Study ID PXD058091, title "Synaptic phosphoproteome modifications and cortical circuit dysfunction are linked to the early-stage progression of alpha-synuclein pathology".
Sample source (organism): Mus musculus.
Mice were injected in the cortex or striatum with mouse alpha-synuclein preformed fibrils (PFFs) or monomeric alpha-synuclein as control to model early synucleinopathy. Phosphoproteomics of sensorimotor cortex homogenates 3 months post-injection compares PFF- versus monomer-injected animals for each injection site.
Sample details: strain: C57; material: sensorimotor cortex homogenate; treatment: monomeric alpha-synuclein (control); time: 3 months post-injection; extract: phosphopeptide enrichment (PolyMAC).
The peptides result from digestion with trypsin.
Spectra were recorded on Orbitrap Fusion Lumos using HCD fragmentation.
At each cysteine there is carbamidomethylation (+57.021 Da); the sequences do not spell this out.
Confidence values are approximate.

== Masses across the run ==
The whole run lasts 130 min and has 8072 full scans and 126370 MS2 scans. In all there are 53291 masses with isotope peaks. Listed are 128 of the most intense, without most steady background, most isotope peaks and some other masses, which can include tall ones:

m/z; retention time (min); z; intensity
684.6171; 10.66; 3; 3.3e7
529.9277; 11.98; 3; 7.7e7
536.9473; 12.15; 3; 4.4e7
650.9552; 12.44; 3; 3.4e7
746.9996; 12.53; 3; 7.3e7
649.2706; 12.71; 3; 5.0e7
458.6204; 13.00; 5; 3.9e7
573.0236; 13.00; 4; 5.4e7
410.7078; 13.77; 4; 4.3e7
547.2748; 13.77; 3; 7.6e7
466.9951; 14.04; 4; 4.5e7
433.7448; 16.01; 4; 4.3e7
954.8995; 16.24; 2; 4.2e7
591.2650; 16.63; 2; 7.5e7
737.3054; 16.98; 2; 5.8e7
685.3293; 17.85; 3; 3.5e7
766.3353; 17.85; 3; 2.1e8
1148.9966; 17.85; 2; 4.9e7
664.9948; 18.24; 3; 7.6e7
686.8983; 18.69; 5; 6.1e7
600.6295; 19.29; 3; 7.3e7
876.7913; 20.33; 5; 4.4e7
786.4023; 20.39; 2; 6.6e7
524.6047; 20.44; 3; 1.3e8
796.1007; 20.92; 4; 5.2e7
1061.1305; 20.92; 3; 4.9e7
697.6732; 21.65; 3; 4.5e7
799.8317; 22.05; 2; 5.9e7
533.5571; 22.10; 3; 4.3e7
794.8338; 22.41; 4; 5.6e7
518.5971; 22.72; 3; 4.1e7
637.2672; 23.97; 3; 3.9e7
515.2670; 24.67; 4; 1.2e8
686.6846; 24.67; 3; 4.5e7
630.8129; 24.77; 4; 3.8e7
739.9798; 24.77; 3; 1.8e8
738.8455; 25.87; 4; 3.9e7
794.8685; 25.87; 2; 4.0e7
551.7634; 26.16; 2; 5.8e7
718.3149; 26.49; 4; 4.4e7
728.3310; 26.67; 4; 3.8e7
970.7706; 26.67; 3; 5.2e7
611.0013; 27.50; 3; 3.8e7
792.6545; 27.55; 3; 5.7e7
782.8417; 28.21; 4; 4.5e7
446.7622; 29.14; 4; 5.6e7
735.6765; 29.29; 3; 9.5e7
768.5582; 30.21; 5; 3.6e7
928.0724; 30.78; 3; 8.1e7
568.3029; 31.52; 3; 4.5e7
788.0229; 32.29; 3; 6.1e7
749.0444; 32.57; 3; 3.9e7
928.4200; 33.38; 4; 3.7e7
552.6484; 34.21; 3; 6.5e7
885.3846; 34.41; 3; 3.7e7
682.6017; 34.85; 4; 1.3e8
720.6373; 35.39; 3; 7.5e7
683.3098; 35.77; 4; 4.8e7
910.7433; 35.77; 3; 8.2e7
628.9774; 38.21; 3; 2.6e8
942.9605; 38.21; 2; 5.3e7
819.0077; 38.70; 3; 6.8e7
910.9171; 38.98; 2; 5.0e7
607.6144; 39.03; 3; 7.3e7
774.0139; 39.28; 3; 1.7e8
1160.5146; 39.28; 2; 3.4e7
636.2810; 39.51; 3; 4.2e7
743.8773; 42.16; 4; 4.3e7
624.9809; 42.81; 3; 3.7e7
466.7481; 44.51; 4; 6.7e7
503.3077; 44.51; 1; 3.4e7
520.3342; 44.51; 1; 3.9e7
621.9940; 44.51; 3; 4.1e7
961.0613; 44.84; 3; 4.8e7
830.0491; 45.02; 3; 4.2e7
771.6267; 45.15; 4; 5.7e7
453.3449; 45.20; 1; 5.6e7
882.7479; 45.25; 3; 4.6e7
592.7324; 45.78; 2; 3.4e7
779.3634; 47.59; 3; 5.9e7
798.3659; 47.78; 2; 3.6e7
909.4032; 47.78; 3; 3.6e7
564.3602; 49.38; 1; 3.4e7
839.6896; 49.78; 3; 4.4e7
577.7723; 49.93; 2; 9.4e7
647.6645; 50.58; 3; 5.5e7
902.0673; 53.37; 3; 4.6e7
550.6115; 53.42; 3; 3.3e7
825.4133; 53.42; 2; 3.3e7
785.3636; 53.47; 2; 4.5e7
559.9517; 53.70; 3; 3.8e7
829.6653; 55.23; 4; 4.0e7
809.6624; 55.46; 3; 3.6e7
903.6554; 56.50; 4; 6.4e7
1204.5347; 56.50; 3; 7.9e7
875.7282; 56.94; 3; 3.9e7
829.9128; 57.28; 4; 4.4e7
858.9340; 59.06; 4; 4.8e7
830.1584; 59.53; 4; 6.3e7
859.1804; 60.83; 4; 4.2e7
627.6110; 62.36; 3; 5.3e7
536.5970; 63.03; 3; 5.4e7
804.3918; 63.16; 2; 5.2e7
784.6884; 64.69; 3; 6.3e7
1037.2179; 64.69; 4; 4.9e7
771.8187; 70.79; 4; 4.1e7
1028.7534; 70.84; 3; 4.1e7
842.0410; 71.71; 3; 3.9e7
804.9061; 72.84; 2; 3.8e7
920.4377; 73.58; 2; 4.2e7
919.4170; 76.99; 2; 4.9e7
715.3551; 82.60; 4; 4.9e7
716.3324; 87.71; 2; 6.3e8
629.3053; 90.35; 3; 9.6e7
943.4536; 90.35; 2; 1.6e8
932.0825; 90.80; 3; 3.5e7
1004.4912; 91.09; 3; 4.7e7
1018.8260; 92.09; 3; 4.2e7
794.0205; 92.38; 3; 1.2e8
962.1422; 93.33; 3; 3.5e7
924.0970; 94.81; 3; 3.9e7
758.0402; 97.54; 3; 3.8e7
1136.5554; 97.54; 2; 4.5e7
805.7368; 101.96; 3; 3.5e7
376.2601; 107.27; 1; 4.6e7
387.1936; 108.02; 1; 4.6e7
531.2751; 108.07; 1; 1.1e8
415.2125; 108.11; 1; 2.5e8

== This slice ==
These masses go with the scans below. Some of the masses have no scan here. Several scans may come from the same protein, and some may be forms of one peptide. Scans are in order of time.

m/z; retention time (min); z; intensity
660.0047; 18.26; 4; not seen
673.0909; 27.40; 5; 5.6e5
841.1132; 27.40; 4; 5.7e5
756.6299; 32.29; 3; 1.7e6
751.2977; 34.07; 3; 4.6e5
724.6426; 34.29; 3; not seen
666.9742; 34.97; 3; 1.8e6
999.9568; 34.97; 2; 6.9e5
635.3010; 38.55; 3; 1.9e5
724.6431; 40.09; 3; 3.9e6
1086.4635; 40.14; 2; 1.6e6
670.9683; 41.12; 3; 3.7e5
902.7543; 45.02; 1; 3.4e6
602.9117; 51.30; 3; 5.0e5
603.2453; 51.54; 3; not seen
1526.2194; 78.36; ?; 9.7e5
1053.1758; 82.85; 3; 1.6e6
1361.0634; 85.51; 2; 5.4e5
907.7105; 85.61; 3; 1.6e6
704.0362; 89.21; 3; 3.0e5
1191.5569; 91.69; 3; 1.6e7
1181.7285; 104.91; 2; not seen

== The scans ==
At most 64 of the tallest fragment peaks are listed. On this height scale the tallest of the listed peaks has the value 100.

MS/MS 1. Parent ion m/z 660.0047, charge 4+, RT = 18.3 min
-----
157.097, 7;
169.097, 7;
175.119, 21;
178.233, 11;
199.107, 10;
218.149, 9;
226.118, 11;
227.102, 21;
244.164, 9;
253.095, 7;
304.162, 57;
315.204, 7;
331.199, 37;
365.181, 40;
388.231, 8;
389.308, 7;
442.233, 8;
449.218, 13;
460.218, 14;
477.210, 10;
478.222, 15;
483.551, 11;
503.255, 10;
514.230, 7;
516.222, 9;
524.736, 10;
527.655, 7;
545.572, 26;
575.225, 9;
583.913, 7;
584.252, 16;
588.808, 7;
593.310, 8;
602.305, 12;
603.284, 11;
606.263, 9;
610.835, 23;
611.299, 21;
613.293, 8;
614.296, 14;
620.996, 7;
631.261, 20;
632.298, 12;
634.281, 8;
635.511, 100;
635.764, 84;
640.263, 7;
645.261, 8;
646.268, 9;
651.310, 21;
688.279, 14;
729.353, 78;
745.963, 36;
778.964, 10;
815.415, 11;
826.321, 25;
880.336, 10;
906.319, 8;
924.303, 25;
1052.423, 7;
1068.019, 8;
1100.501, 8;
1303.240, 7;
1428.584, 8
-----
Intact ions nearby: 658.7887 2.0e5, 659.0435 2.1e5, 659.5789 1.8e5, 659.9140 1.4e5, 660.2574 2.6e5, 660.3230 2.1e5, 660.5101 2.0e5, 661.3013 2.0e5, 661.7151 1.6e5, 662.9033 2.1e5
Identified fragments:
y1 +R: 175.119
y2 +E: 304.162
y5 +SQD: 634.281
y7(2+) +ER: 460.218
y8(2+) +E: 524.736
y11(3+) +RED: 483.551
y13(3+) +AD: 545.572
y14(3+) +D: 583.913
b4: 477.210
y8-17(2+): 516.222
a4: 449.218
precursor-98(4+): 635.511
precursor-98(4+) 13C: 635.764
Peptide: [Gln->pyro-Glu]-QLDHES[Phospho]DDADREDEERSQDER, 99%
Protein: DmX-like protein 2 (Dmxl2, Q8BPN8)

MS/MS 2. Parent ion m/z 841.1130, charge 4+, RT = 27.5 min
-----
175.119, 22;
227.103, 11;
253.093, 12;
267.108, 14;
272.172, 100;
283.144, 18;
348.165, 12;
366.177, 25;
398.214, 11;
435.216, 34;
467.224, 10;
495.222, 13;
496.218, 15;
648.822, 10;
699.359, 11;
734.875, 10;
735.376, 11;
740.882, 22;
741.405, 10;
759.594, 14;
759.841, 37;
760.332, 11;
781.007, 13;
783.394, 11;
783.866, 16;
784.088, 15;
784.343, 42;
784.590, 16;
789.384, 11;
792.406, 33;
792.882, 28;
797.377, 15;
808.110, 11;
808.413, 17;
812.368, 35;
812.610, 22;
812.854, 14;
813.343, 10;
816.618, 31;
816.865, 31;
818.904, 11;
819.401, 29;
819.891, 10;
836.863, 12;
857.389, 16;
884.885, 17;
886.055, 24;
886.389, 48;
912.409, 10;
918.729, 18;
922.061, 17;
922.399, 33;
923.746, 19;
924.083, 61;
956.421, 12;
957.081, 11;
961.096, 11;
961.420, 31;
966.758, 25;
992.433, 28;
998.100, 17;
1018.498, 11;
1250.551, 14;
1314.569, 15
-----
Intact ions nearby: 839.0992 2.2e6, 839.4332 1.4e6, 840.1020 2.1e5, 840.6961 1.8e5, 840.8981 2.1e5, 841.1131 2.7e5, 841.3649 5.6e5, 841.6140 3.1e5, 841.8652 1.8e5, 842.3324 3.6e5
Identified fragments:
y1 +R: 175.119
y2 +P: 272.172
y25(3+): 918.729
y26(3+) +L: 956.421
y28(4+) +HE: 784.088
b3 +LDH: 366.177
b4 +E: 495.222
b6(2+) +LS: 348.165
b7 +L: 808.413
y4-98: 398.214
y8-98(2+): 435.216
y11-98: 1250.551
y17-98(2+): 884.885
a4: 467.224
precursor-98(4+): 816.618
precursor-17(4+): 836.863
y28(4+) 13C: 784.343
y28(4+) 13C2: 784.590
precursor-98(4+) 13C: 816.865
Peptide: LDHELSLDRESEAGTGSSEHEDGEREGS[Phospho]PR, 90%
Protein: DmX-like protein 2 (Dmxl2, Q8BPN8)

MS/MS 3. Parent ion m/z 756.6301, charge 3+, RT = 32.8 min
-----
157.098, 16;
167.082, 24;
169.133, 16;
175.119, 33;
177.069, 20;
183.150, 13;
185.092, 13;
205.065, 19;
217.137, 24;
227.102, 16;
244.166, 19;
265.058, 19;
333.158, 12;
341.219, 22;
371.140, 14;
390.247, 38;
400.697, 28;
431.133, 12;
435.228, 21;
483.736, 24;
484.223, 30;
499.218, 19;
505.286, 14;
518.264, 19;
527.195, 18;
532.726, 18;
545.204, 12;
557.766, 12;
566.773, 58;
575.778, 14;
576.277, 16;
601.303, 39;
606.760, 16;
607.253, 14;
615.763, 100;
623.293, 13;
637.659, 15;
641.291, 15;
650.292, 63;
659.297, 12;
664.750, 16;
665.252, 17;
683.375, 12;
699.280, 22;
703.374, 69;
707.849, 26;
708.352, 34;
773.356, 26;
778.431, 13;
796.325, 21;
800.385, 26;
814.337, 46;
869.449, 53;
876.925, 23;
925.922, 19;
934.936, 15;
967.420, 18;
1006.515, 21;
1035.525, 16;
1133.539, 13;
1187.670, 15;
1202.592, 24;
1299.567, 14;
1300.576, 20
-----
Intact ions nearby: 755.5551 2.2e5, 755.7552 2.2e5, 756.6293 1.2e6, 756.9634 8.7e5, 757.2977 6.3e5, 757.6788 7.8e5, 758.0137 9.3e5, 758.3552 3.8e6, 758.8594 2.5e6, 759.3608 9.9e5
Identified fragments:
y1 +R: 175.119
y3 +SK: 390.247
y6 +PTD: 703.374
y8 +PS[Phospho]: 967.420
y8(2+): 484.223
b2 +M[Oxidation]G: 205.065
b8: 773.356
y8-98: 869.449
y8-98(2+): 435.228
y12-98(2+): 699.280
b4-18: 371.140
b6-64: 499.218
b6-18: 545.204
a2: 177.069
Peptide: M[Oxidation]GPSSSPIPS[Phospho]PS[Phospho]PS[Phospho]PTDSKR, 35% or M[Oxidation]GPSSS[Phospho]PIPS[Phospho]PSPS[Phospho]PTDSKR, 15% or M[Oxidation]GPSSS[Phospho]PIPSPS[Phospho]PS[Phospho]PTDSKR, 10% or M[Oxidation]GPS[Phospho]SSPIPS[Phospho]PSPS[Phospho]PTDSKR, 5% or something else, 35%
The fragments leave the site open.
Protein: Protein kinase C gamma type (Prkcg, P63318), if the peptide is right

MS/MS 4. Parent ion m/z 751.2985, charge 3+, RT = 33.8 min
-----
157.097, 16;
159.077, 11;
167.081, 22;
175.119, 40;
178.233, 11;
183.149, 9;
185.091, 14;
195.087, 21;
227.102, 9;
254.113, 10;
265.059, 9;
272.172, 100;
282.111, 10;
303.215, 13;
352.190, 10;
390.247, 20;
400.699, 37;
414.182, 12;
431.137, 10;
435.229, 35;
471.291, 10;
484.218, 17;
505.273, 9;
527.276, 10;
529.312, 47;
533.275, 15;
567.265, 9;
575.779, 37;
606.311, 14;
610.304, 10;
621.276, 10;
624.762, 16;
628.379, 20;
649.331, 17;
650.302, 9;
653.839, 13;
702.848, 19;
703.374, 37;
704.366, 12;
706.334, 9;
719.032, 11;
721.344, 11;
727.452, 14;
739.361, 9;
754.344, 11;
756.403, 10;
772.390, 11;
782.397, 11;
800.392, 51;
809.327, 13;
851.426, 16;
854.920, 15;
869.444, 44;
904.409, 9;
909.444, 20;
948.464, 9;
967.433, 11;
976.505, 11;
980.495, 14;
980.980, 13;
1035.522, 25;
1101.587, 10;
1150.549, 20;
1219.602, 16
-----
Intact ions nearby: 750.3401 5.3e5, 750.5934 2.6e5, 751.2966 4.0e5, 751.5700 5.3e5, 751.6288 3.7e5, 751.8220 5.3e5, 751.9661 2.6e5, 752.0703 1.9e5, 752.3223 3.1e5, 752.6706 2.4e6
Identified fragments:
y1 +R: 175.119
y2 +K: 303.215
y3 +S: 390.247
y4 +D: 505.273
y6 +PT: 703.374
y6(2+): 352.190
y8 +PS[Phospho]: 967.433
y8(2+): 484.218
y7-98: 772.390
y8-98: 869.444
y8-98(2+): 435.229
y10-98(2+): 527.276
Peptide: MGPSSS[Phospho]PIPS[Phospho]PSPS[Phospho]PTDSKR, 35% or MGPSS[Phospho]SPIPS[Phospho]PSPS[Phospho]PTDSKR, 15% or MGPS[Phospho]SSPIPS[Phospho]PSPS[Phospho]PTDSKR, 10% or MGPSSSPIPS[Phospho]PS[Phospho]PS[Phospho]PTDSKR, 10% or something else, 30%
The fragments leave the site open.
Protein: Protein kinase C gamma type (Prkcg, P63318), if the peptide is right

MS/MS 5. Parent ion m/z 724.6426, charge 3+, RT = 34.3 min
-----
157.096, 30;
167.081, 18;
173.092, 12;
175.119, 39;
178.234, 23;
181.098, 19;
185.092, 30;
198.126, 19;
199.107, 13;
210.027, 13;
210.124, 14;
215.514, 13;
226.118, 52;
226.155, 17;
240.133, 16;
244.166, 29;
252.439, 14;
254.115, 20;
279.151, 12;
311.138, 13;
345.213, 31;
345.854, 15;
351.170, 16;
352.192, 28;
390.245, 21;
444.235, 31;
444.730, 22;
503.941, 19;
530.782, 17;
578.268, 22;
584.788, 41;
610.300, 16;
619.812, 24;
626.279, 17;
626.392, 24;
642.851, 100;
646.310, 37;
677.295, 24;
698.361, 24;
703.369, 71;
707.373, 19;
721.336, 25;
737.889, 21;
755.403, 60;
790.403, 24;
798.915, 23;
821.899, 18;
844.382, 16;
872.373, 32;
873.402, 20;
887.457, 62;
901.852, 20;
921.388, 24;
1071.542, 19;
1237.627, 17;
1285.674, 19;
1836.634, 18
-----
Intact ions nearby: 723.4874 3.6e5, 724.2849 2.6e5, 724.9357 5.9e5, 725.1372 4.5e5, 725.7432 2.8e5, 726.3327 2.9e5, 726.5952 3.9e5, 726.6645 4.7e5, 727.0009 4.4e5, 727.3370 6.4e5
Identified fragments:
y1 +R: 175.119
y3 +SK: 390.245
y6 +PTD: 703.369
y6(2+): 352.192
y7 +S: 790.403
y8 +P: 887.457
y8(2+): 444.235
y10 +PS: 1071.542
y12-98: 1237.627
Peptide: MGPSSS[Phospho]PIPS[Phospho]PSPSPTDSKR, 50% or MGPSS[Phospho]SPIPS[Phospho]PSPSPTDSKR, 20% or MGPS[Phospho]SSPIPS[Phospho]PSPSPTDSKR, 15% or something else, 15%
The fragments leave the site open.
Protein: Protein kinase C gamma type (Prkcg, P63318)

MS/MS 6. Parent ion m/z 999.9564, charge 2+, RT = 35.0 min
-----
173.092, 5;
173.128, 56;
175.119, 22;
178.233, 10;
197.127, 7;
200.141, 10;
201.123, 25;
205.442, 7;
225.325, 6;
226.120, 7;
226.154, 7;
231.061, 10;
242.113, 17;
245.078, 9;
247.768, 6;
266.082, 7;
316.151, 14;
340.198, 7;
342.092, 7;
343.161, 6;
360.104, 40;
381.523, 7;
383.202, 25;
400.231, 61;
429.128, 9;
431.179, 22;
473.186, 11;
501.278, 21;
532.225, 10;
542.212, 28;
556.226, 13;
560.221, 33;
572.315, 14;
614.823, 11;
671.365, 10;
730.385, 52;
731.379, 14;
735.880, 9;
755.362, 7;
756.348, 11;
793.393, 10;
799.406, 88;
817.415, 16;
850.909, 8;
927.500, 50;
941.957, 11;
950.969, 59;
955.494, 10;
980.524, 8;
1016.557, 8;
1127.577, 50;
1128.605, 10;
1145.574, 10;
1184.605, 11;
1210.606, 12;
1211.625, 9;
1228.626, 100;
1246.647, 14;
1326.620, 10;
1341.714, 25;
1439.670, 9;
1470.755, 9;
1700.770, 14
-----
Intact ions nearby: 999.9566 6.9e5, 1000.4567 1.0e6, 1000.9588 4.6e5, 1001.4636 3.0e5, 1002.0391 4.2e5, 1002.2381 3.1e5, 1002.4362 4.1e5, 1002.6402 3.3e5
Identified fragments:
y1 +R: 175.119
y3 +PQ: 400.231
y4 +T: 501.278
y5 +A: 572.315
y7 +GT: 730.385
b2 +SI: 201.123
b3 +D: 316.151
b4 +D: 431.179
b5 +E: 560.221
y3-17: 383.202
y8-98: 799.406
y9-98: 927.500
y11-98: 1127.577
y12-98: 1228.626
y12-98(2+): 614.823
y13-98: 1341.714
y13-98(2+): 671.365
y14-98: 1470.755
y14-98(2+): 735.880
y15-98(2+): 793.393
y16-98(2+): 850.909
b5-18: 542.212
b7-18: 756.348
a2: 173.128
a5: 532.225
precursor-98(2+): 950.969
int TA: 173.092
int AK: 200.141
int PQ: 226.120
int DD: 231.061
int DE: 245.078
int DDE-18: 342.092
int DDE: 360.104
int IDDE: 473.186
Peptide: SIDDEITEAKS[Phospho]GTATPQR, 95%
Protein: 5'-AMP-activated protein kinase catalytic subunit alpha-1 (Prkaa1, Q5EG47)

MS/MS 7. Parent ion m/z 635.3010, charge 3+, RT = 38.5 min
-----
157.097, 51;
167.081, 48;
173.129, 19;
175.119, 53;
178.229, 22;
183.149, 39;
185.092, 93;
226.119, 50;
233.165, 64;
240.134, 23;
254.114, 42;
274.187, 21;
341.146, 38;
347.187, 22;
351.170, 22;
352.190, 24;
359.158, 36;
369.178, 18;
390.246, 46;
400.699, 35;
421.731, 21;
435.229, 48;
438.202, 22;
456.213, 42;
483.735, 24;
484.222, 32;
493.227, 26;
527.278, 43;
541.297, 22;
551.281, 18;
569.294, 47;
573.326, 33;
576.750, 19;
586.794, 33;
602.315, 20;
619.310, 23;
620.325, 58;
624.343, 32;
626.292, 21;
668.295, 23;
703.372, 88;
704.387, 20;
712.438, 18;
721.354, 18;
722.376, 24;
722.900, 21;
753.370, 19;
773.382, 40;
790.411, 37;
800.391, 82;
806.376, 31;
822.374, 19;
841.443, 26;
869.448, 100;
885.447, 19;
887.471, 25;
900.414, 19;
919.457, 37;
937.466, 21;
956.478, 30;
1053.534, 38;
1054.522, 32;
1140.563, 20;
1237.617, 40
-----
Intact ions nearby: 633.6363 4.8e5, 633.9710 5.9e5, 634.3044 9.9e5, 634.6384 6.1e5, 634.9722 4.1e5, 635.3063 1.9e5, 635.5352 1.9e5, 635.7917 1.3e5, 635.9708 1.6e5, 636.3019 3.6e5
Identified fragments:
y1 +R: 175.119
y3 +SK: 390.246
y6 +PTD: 703.372
y6(2+): 352.190
y8(2+) +PS[Phospho]: 484.222
y12(2+): 668.295
y14(2+) +PI: 773.382
b2 +PS: 185.092
b4 +SS: 359.158
b5 +P: 456.213
b6 +I: 569.294
b8 +PS: 753.370
b10 +PS: 937.466
y8-98: 869.448
y8-98(2+): 435.229
y9-98: 956.478
y10-98: 1053.534
y10-98(2+): 527.278
y11-98: 1140.563
y12-98: 1237.617
y12-98(2+): 619.310
b2-18: 167.081
b3-18: 254.114
b4-18: 341.146
b5-18: 438.202
b6-18: 551.281
b10-18: 919.457
a2: 157.097
a6: 541.297
int PSPS: 369.178
Peptide: PSSSPIPSPSPS[Phospho]PTDSKR, 95%
Protein: Protein kinase C gamma type (Prkcg, P63318)

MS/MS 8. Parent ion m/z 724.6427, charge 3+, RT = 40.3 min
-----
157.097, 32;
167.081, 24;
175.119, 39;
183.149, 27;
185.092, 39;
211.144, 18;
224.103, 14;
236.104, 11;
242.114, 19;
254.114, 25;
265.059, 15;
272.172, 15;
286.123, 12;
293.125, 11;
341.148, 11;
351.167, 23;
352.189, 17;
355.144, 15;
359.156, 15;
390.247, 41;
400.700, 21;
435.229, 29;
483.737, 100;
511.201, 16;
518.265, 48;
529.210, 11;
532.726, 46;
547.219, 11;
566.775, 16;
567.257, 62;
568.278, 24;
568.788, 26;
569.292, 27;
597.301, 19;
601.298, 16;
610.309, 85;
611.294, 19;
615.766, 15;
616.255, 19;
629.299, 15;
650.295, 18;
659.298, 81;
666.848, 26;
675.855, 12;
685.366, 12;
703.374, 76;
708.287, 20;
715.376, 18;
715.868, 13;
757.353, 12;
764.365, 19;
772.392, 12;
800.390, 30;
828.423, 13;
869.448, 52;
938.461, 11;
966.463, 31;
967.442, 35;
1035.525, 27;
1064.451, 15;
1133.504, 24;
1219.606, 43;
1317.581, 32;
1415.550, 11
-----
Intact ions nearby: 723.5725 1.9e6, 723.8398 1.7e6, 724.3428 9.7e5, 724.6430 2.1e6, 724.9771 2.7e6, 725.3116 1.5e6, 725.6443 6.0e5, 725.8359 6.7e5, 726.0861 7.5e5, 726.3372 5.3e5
Compared with scan 7, the neutral mass is about 268.03 Da heavier. Recurring here: scan 7's y1, y3, y6 and y6(2+).
Identified fragments:
y1 +R: 175.119
y3 +SK: 390.247
y6 +PTD: 703.374
y6(2+): 352.189
y8 +PS[Phospho]: 967.442
y12: 1415.550
y12(2+): 708.287
b3 +MGP: 286.123
b6 +SSS: 547.219
b8 +PI: 757.353
y6-18: 685.366
y7-98: 772.392
y8-98: 869.448
y8-98(2+): 435.229
y10-98: 1133.504
y10-98(2+): 567.257
y12-98: 1317.581
y12-98(2+): 659.298
y14-98(2+): 764.365
b4-18: 355.144
b6-18: 529.210
int GPS-18: 224.103
int GPS: 242.114
int PSSS: 359.156
int PSSSPI: 569.292
Peptide: MGPSSSPIPSPS[Phospho]PS[Phospho]PTDSKR, 90%
Protein: Protein kinase C gamma type (Prkcg, P63318)

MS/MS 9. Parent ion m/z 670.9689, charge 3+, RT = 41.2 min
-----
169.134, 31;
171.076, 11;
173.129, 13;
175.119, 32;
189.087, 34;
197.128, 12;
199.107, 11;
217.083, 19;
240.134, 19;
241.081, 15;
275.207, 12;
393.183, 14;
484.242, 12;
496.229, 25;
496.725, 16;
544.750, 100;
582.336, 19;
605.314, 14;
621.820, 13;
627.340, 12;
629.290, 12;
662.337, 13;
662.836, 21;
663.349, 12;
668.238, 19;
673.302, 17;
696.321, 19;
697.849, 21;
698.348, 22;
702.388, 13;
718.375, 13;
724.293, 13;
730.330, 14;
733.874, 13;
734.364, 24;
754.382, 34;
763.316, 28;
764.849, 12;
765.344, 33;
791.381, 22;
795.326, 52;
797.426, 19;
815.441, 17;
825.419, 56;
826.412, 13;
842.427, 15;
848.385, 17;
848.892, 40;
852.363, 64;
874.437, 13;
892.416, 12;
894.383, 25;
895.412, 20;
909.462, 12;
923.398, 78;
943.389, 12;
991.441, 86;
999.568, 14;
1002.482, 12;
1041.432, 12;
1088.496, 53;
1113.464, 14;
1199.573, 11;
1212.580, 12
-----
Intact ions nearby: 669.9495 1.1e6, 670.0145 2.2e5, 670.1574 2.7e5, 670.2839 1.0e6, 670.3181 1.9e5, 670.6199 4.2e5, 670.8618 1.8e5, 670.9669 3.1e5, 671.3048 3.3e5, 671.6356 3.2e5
Identified fragments:
y3 +MDK: 393.183
y6 +SED: 724.293
y7 +A: 795.326
y8 +V: 894.383
y9 +P: 991.441
y9(2+): 496.229
y10 +P: 1088.496
y10(2+): 544.750
b5: 668.238
b7 +IA: 852.363
b8 +A: 923.398
y12-18: 1212.580
b6-18: 763.316
b7-98: 754.382
b8-98: 825.419
int PV-28: 169.134
int ES-28: 189.087
int PV: 197.128
int ES: 217.083
int AAP: 240.134
int PVASE: 484.242
Peptide: RQS[Phospho]ESIAAPPVASEDMDK, 50% or RQSES[Phospho]IAAPPVASEDMDK, 35%
The fragments leave the site open.
Protein: DmX-like protein 2 (Dmxl2, Q8BPN8)

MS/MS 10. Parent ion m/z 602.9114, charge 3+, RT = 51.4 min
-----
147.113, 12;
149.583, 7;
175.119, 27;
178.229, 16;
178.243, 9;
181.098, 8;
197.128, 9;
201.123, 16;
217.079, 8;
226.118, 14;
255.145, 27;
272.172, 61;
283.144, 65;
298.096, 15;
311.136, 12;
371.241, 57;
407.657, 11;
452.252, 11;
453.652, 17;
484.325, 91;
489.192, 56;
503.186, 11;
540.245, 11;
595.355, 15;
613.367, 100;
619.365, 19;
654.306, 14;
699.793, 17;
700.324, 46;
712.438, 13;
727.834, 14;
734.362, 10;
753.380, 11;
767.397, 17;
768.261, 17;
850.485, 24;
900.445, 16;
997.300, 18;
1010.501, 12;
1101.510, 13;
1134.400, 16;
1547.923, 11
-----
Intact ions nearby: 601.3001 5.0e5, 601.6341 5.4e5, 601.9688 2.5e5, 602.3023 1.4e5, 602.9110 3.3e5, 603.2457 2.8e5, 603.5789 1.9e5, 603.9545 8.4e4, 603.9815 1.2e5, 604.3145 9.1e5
Identified fragments:
y1 +R: 175.119
y2 +P: 272.172
y3 +V: 371.241
y4 +I: 484.325
y5 +E: 613.367
y6 +V: 712.438
b2 +YF: 311.136
b5 +CHC: 768.261
y2-17: 255.145
y5-18: 595.355
y9-98: 1101.510
a2: 283.144
int VP: 197.128
int CH: 298.096
Peptide: YFCHCCS[Phospho]VEIVPR, 99%
Protein: E3 ubiquitin-protein ligase RNF126 (Rnf126, Q91YL2)

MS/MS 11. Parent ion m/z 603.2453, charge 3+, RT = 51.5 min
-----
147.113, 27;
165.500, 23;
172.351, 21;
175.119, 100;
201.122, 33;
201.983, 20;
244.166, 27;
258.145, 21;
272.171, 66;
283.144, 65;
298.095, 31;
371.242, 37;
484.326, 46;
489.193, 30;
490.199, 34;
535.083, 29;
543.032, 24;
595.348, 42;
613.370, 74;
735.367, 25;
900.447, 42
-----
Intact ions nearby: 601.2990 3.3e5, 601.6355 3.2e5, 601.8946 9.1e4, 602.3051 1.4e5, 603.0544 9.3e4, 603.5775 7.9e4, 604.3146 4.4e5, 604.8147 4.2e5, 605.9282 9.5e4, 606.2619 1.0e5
Identified fragments:
y1 +R: 175.119
y2 +P: 272.171
y3 +V: 371.242
y4 +I: 484.326
y5 +E: 613.370
a2: 283.144
Peptide: YFCHCCS[Phospho]VEIVPR at M+1, 85% or something else, 15%
Protein: E3 ubiquitin-protein ligase RNF126 (Rnf126, Q91YL2)

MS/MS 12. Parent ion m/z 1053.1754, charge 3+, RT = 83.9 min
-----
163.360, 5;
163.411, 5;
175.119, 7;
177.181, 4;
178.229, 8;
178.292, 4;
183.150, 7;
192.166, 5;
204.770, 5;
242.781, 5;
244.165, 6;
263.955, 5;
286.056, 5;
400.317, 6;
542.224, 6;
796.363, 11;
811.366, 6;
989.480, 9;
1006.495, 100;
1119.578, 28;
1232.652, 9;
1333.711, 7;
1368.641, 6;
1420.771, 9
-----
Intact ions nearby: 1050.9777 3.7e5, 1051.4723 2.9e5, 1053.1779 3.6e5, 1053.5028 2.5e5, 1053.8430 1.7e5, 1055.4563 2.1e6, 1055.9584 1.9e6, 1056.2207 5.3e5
Identified fragments:
y1 +R: 175.119
y7: 796.363
y9 +PL: 1006.495
y10 +L: 1119.578
y11 +L: 1232.652
y12 +T: 1333.711
Peptide: SKAPGS[Phospho]PVSSLSADQASSSTLLPLNSGEFSR, 25% or S[Phospho]KAPGSPVSSLSADQASSSTLLPLNSGEFSR, 10% or something else, 65%
The fragments leave the site open.
Protein: Tether containing UBX domain for GLUT4 (Aspscr1, Q8VBT9), if the peptide is right

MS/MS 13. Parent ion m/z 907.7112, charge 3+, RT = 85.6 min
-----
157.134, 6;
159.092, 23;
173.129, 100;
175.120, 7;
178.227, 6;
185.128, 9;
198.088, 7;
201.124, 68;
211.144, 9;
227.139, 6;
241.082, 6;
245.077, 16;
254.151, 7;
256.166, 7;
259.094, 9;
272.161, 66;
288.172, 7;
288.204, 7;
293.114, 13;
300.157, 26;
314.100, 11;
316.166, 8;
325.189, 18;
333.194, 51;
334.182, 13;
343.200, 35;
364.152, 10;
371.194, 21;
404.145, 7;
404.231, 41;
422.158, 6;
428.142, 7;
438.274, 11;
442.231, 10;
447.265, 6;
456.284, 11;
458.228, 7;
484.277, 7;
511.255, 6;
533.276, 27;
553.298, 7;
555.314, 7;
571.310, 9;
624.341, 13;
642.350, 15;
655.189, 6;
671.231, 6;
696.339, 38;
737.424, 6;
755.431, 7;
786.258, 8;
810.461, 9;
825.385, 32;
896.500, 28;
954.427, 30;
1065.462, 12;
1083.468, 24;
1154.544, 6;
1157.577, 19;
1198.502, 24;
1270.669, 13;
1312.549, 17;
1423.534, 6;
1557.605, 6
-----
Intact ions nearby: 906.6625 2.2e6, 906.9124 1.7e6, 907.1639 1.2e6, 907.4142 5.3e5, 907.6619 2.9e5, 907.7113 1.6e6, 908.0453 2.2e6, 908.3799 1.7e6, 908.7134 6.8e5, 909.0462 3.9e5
Identified fragments:
y2 +WK: 333.194
y3 +A: 404.231
y4 +E: 533.276
y5 +Y: 696.339
y6 +E: 825.385
y7 +E: 954.427
y8 +E: 1083.468
y9 +D: 1198.502
y10 +N: 1312.549
b2 +SL: 201.124
b3 +A: 272.161
b4 +A: 343.200
b5 +L: 456.284
b6 +D: 571.310
b7 +A: 642.350
b8 +L: 755.431
y2-17: 316.166
y8-18: 1065.462
b3-18: 254.151
b4-18: 325.189
b5-18: 438.274
b6-18: 553.298
b7-18: 624.341
b8-18: 737.424
a2: 173.129
int LA-28: 157.134
int LA: 185.128
int EE-18: 241.082
int DE: 245.077
int LAA: 256.166
int EE: 259.094
int EY: 293.114
int ALD: 300.157
int YEA: 364.152
int AALD: 371.194
int EEY-18: 404.145
int EEY: 422.158
imm W: 159.092
Peptide: SLAALDALNT[Phospho]DDENDEEEYEAWK, 99%
Protein: Microfibrillar-associated protein 1A (Mfap1a, C0HKD8)

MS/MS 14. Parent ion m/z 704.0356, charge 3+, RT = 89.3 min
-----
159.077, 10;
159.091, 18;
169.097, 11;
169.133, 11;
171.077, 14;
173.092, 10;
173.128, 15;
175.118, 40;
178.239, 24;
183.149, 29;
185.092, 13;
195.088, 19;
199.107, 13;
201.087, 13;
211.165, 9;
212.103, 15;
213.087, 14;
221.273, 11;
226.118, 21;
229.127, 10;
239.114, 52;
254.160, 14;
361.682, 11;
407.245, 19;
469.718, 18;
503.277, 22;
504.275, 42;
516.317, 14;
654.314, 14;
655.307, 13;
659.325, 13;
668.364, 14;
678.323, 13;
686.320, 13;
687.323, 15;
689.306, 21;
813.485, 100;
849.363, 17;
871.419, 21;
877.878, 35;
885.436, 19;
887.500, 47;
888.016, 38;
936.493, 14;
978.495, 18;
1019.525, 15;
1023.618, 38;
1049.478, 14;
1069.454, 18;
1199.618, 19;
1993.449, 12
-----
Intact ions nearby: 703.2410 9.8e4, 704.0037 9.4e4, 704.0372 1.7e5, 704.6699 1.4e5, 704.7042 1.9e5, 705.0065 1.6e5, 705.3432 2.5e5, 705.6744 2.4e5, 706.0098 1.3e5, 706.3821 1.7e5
Identified fragments:
y1 +R: 175.118
y4 +LLD: 516.317
y7 +PTV: 813.485
y7(2+): 407.245
y9 +PL: 1023.618
y16(2+): 936.493
b2 +TH: 239.114
y16-98(2+): 887.500
b6-17: 659.325
b8-18(2+): 469.718
b9-18: 1069.454
Peptide: THPRPSIS[Phospho]MPLPTVLLDR, 55% or THPRPS[Phospho]ISMPLPTVLLDR, 35%
The fragments leave the site open.
Protein: DmX-like protein 2 (Dmxl2, Q8BPN8)

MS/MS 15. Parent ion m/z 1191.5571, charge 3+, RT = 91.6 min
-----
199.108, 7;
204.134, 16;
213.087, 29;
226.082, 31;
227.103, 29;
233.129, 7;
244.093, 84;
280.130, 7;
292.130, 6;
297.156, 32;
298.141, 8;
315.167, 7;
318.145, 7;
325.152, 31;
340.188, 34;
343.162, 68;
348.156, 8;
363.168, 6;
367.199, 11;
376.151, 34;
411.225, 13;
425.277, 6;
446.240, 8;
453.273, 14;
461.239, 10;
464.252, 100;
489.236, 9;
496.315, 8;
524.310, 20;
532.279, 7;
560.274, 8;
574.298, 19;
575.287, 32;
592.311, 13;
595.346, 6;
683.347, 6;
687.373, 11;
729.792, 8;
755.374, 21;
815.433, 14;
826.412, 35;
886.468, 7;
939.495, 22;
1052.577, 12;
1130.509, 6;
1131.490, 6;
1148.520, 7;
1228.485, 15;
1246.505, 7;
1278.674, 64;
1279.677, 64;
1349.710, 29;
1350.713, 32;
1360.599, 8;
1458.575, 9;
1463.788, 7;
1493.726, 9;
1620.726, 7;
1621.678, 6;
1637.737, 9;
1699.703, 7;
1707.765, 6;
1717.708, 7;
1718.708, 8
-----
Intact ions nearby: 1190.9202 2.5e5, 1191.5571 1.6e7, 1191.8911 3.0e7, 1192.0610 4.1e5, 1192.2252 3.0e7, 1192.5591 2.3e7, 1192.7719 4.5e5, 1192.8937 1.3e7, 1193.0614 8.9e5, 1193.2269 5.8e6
Identified fragments:
y2 +GK: 204.134
y3 +Y: 367.199
y4 +P: 464.252
y5 +Q: 592.311
y6 +Y: 755.374
y7 +A: 826.412
y8 +I: 939.495
y9 +I: 1052.577
y11 +PE: 1278.674
y12 +A: 1349.710
b2 +EN: 244.093
b3 +V: 343.162
y4-18: 446.240
y5-17: 575.287
b2-18: 226.082
b3-18: 325.152
b15-98: 1637.737
b15-18: 1717.708
a3: 315.167
int TP: 199.108
int PD: 213.087
int PE: 227.103
int APE-18: 280.130
int YQ: 292.130
int APE: 298.141
int PYG: 318.145
int PEI: 340.188
int AYQ: 363.168
int PDY: 376.151
int IAPE: 411.225
int PEII: 453.273
int PDYI: 489.236
int PEIIA: 524.310
int PDYIA: 560.274
int PEIIAY: 687.373
y11 13C: 1279.677
y12 13C: 1350.713
b15-18 13C: 1718.708
Peptide: ENVFPGS[Phospho]TTRTFCGTPDYIAPEIIAYQPYGK, 30% or ENVFPGSTTRTFCGT[Phospho]PDYIAPEIIAYQPYGK, 20% or ENVFPGST[Phospho]TRTFCGTPDYIAPEIIAYQPYGK, 15% or ENVFPGSTT[Phospho]RTFCGTPDYIAPEIIAYQPYGK, 10% or something else, 25%
The fragments leave the site open.
Protein: Protein kinase C gamma type (Prkcg, P63318), if the peptide is right

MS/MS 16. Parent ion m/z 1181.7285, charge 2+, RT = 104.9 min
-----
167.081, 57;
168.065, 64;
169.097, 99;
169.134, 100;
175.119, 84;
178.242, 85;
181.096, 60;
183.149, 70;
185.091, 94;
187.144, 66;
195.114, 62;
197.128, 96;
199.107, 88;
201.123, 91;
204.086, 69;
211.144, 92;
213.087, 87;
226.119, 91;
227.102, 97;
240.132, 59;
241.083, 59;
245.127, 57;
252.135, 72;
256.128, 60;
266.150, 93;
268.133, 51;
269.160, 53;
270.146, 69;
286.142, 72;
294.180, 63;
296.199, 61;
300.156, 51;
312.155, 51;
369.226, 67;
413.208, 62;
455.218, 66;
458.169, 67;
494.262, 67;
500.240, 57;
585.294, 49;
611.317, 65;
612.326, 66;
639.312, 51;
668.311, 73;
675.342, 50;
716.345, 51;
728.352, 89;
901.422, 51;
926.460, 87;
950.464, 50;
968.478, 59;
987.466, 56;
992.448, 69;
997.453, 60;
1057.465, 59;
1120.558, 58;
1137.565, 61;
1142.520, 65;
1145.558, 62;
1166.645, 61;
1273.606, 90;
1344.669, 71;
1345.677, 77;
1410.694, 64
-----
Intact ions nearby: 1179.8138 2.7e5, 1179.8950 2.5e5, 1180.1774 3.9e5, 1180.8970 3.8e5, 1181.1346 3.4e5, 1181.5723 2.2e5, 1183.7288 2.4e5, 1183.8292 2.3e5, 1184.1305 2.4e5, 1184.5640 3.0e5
Identified fragments: no ion series assigned
Peptide: no confident match

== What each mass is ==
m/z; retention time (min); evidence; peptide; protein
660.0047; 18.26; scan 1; [Gln->pyro-Glu]-QLDHES[Phospho]DDADREDEERSQDER; Dmxl2
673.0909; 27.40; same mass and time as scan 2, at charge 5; LDHELSLDRESEAGTGSSEHEDGEREGS[Phospho]PR; Dmxl2
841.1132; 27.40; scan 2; LDHELSLDRESEAGTGSSEHEDGEREGS[Phospho]PR; Dmxl2
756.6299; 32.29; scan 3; M[Oxidation]GPSSSPIPS[Phospho]PS[Phospho]PS[Phospho]PTDSKR (only a guess); Prkcg, if the peptide is right
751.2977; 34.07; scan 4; MGPSSS[Phospho]PIPS[Phospho]PSPS[Phospho]PTDSKR (only a guess); Prkcg, if the peptide is right
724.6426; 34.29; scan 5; MGPSSS[Phospho]PIPS[Phospho]PSPSPTDSKR (site uncertain); Prkcg
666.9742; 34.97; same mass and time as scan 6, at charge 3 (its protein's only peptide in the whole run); SIDDEITEAKS[Phospho]GTATPQR; Prkaa1 (rests on one peptide)
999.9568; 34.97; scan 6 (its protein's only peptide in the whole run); SIDDEITEAKS[Phospho]GTATPQR; Prkaa1 (rests on one peptide)
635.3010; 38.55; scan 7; PSSSPIPSPSPS[Phospho]PTDSKR; Prkcg
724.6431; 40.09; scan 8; MGPSSSPIPSPS[Phospho]PS[Phospho]PTDSKR; Prkcg
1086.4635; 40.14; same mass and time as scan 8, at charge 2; MGPSSSPIPSPS[Phospho]PS[Phospho]PTDSKR; Prkcg
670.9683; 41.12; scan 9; RQS[Phospho]ESIAAPPVASEDMDK (site uncertain); Dmxl2
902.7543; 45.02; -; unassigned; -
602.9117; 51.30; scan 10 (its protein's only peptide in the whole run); YFCHCCS[Phospho]VEIVPR; Rnf126 (rests on one peptide)
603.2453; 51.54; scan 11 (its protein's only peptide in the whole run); YFCHCCS[Phospho]VEIVPR at M+1; Rnf126 (rests on one peptide)
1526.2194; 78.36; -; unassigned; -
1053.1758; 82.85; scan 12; SKAPGS[Phospho]PVSSLSADQASSSTLLPLNSGEFSR (only a guess); Aspscr1, if the peptide is right
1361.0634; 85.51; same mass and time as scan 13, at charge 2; SLAALDALNT[Phospho]DDENDEEEYEAWK; Mfap1a
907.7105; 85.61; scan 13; SLAALDALNT[Phospho]DDENDEEEYEAWK; Mfap1a
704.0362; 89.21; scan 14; THPRPSIS[Phospho]MPLPTVLLDR (site uncertain); Dmxl2
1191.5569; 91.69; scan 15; ENVFPGS[Phospho]TTRTFCGTPDYIAPEIIAYQPYGK (only a guess); Prkcg, if the peptide is right
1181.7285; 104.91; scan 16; unassigned; -

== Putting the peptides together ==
- Scans 1, 2, 9 and 14: 4 peptides of DmX-like protein 2 (Dmxl2, Q8BPN8). These scans cover residues 418-438, 446-493 and 2392-2409 of its 3032 residues.
- Scans 5, 7 and 8: 2 peptides of Protein kinase C gamma type (Prkcg, P63318). These scans cover residues 317-336 of its 697 residues. Scans 3, 4 and 15 may belong here too.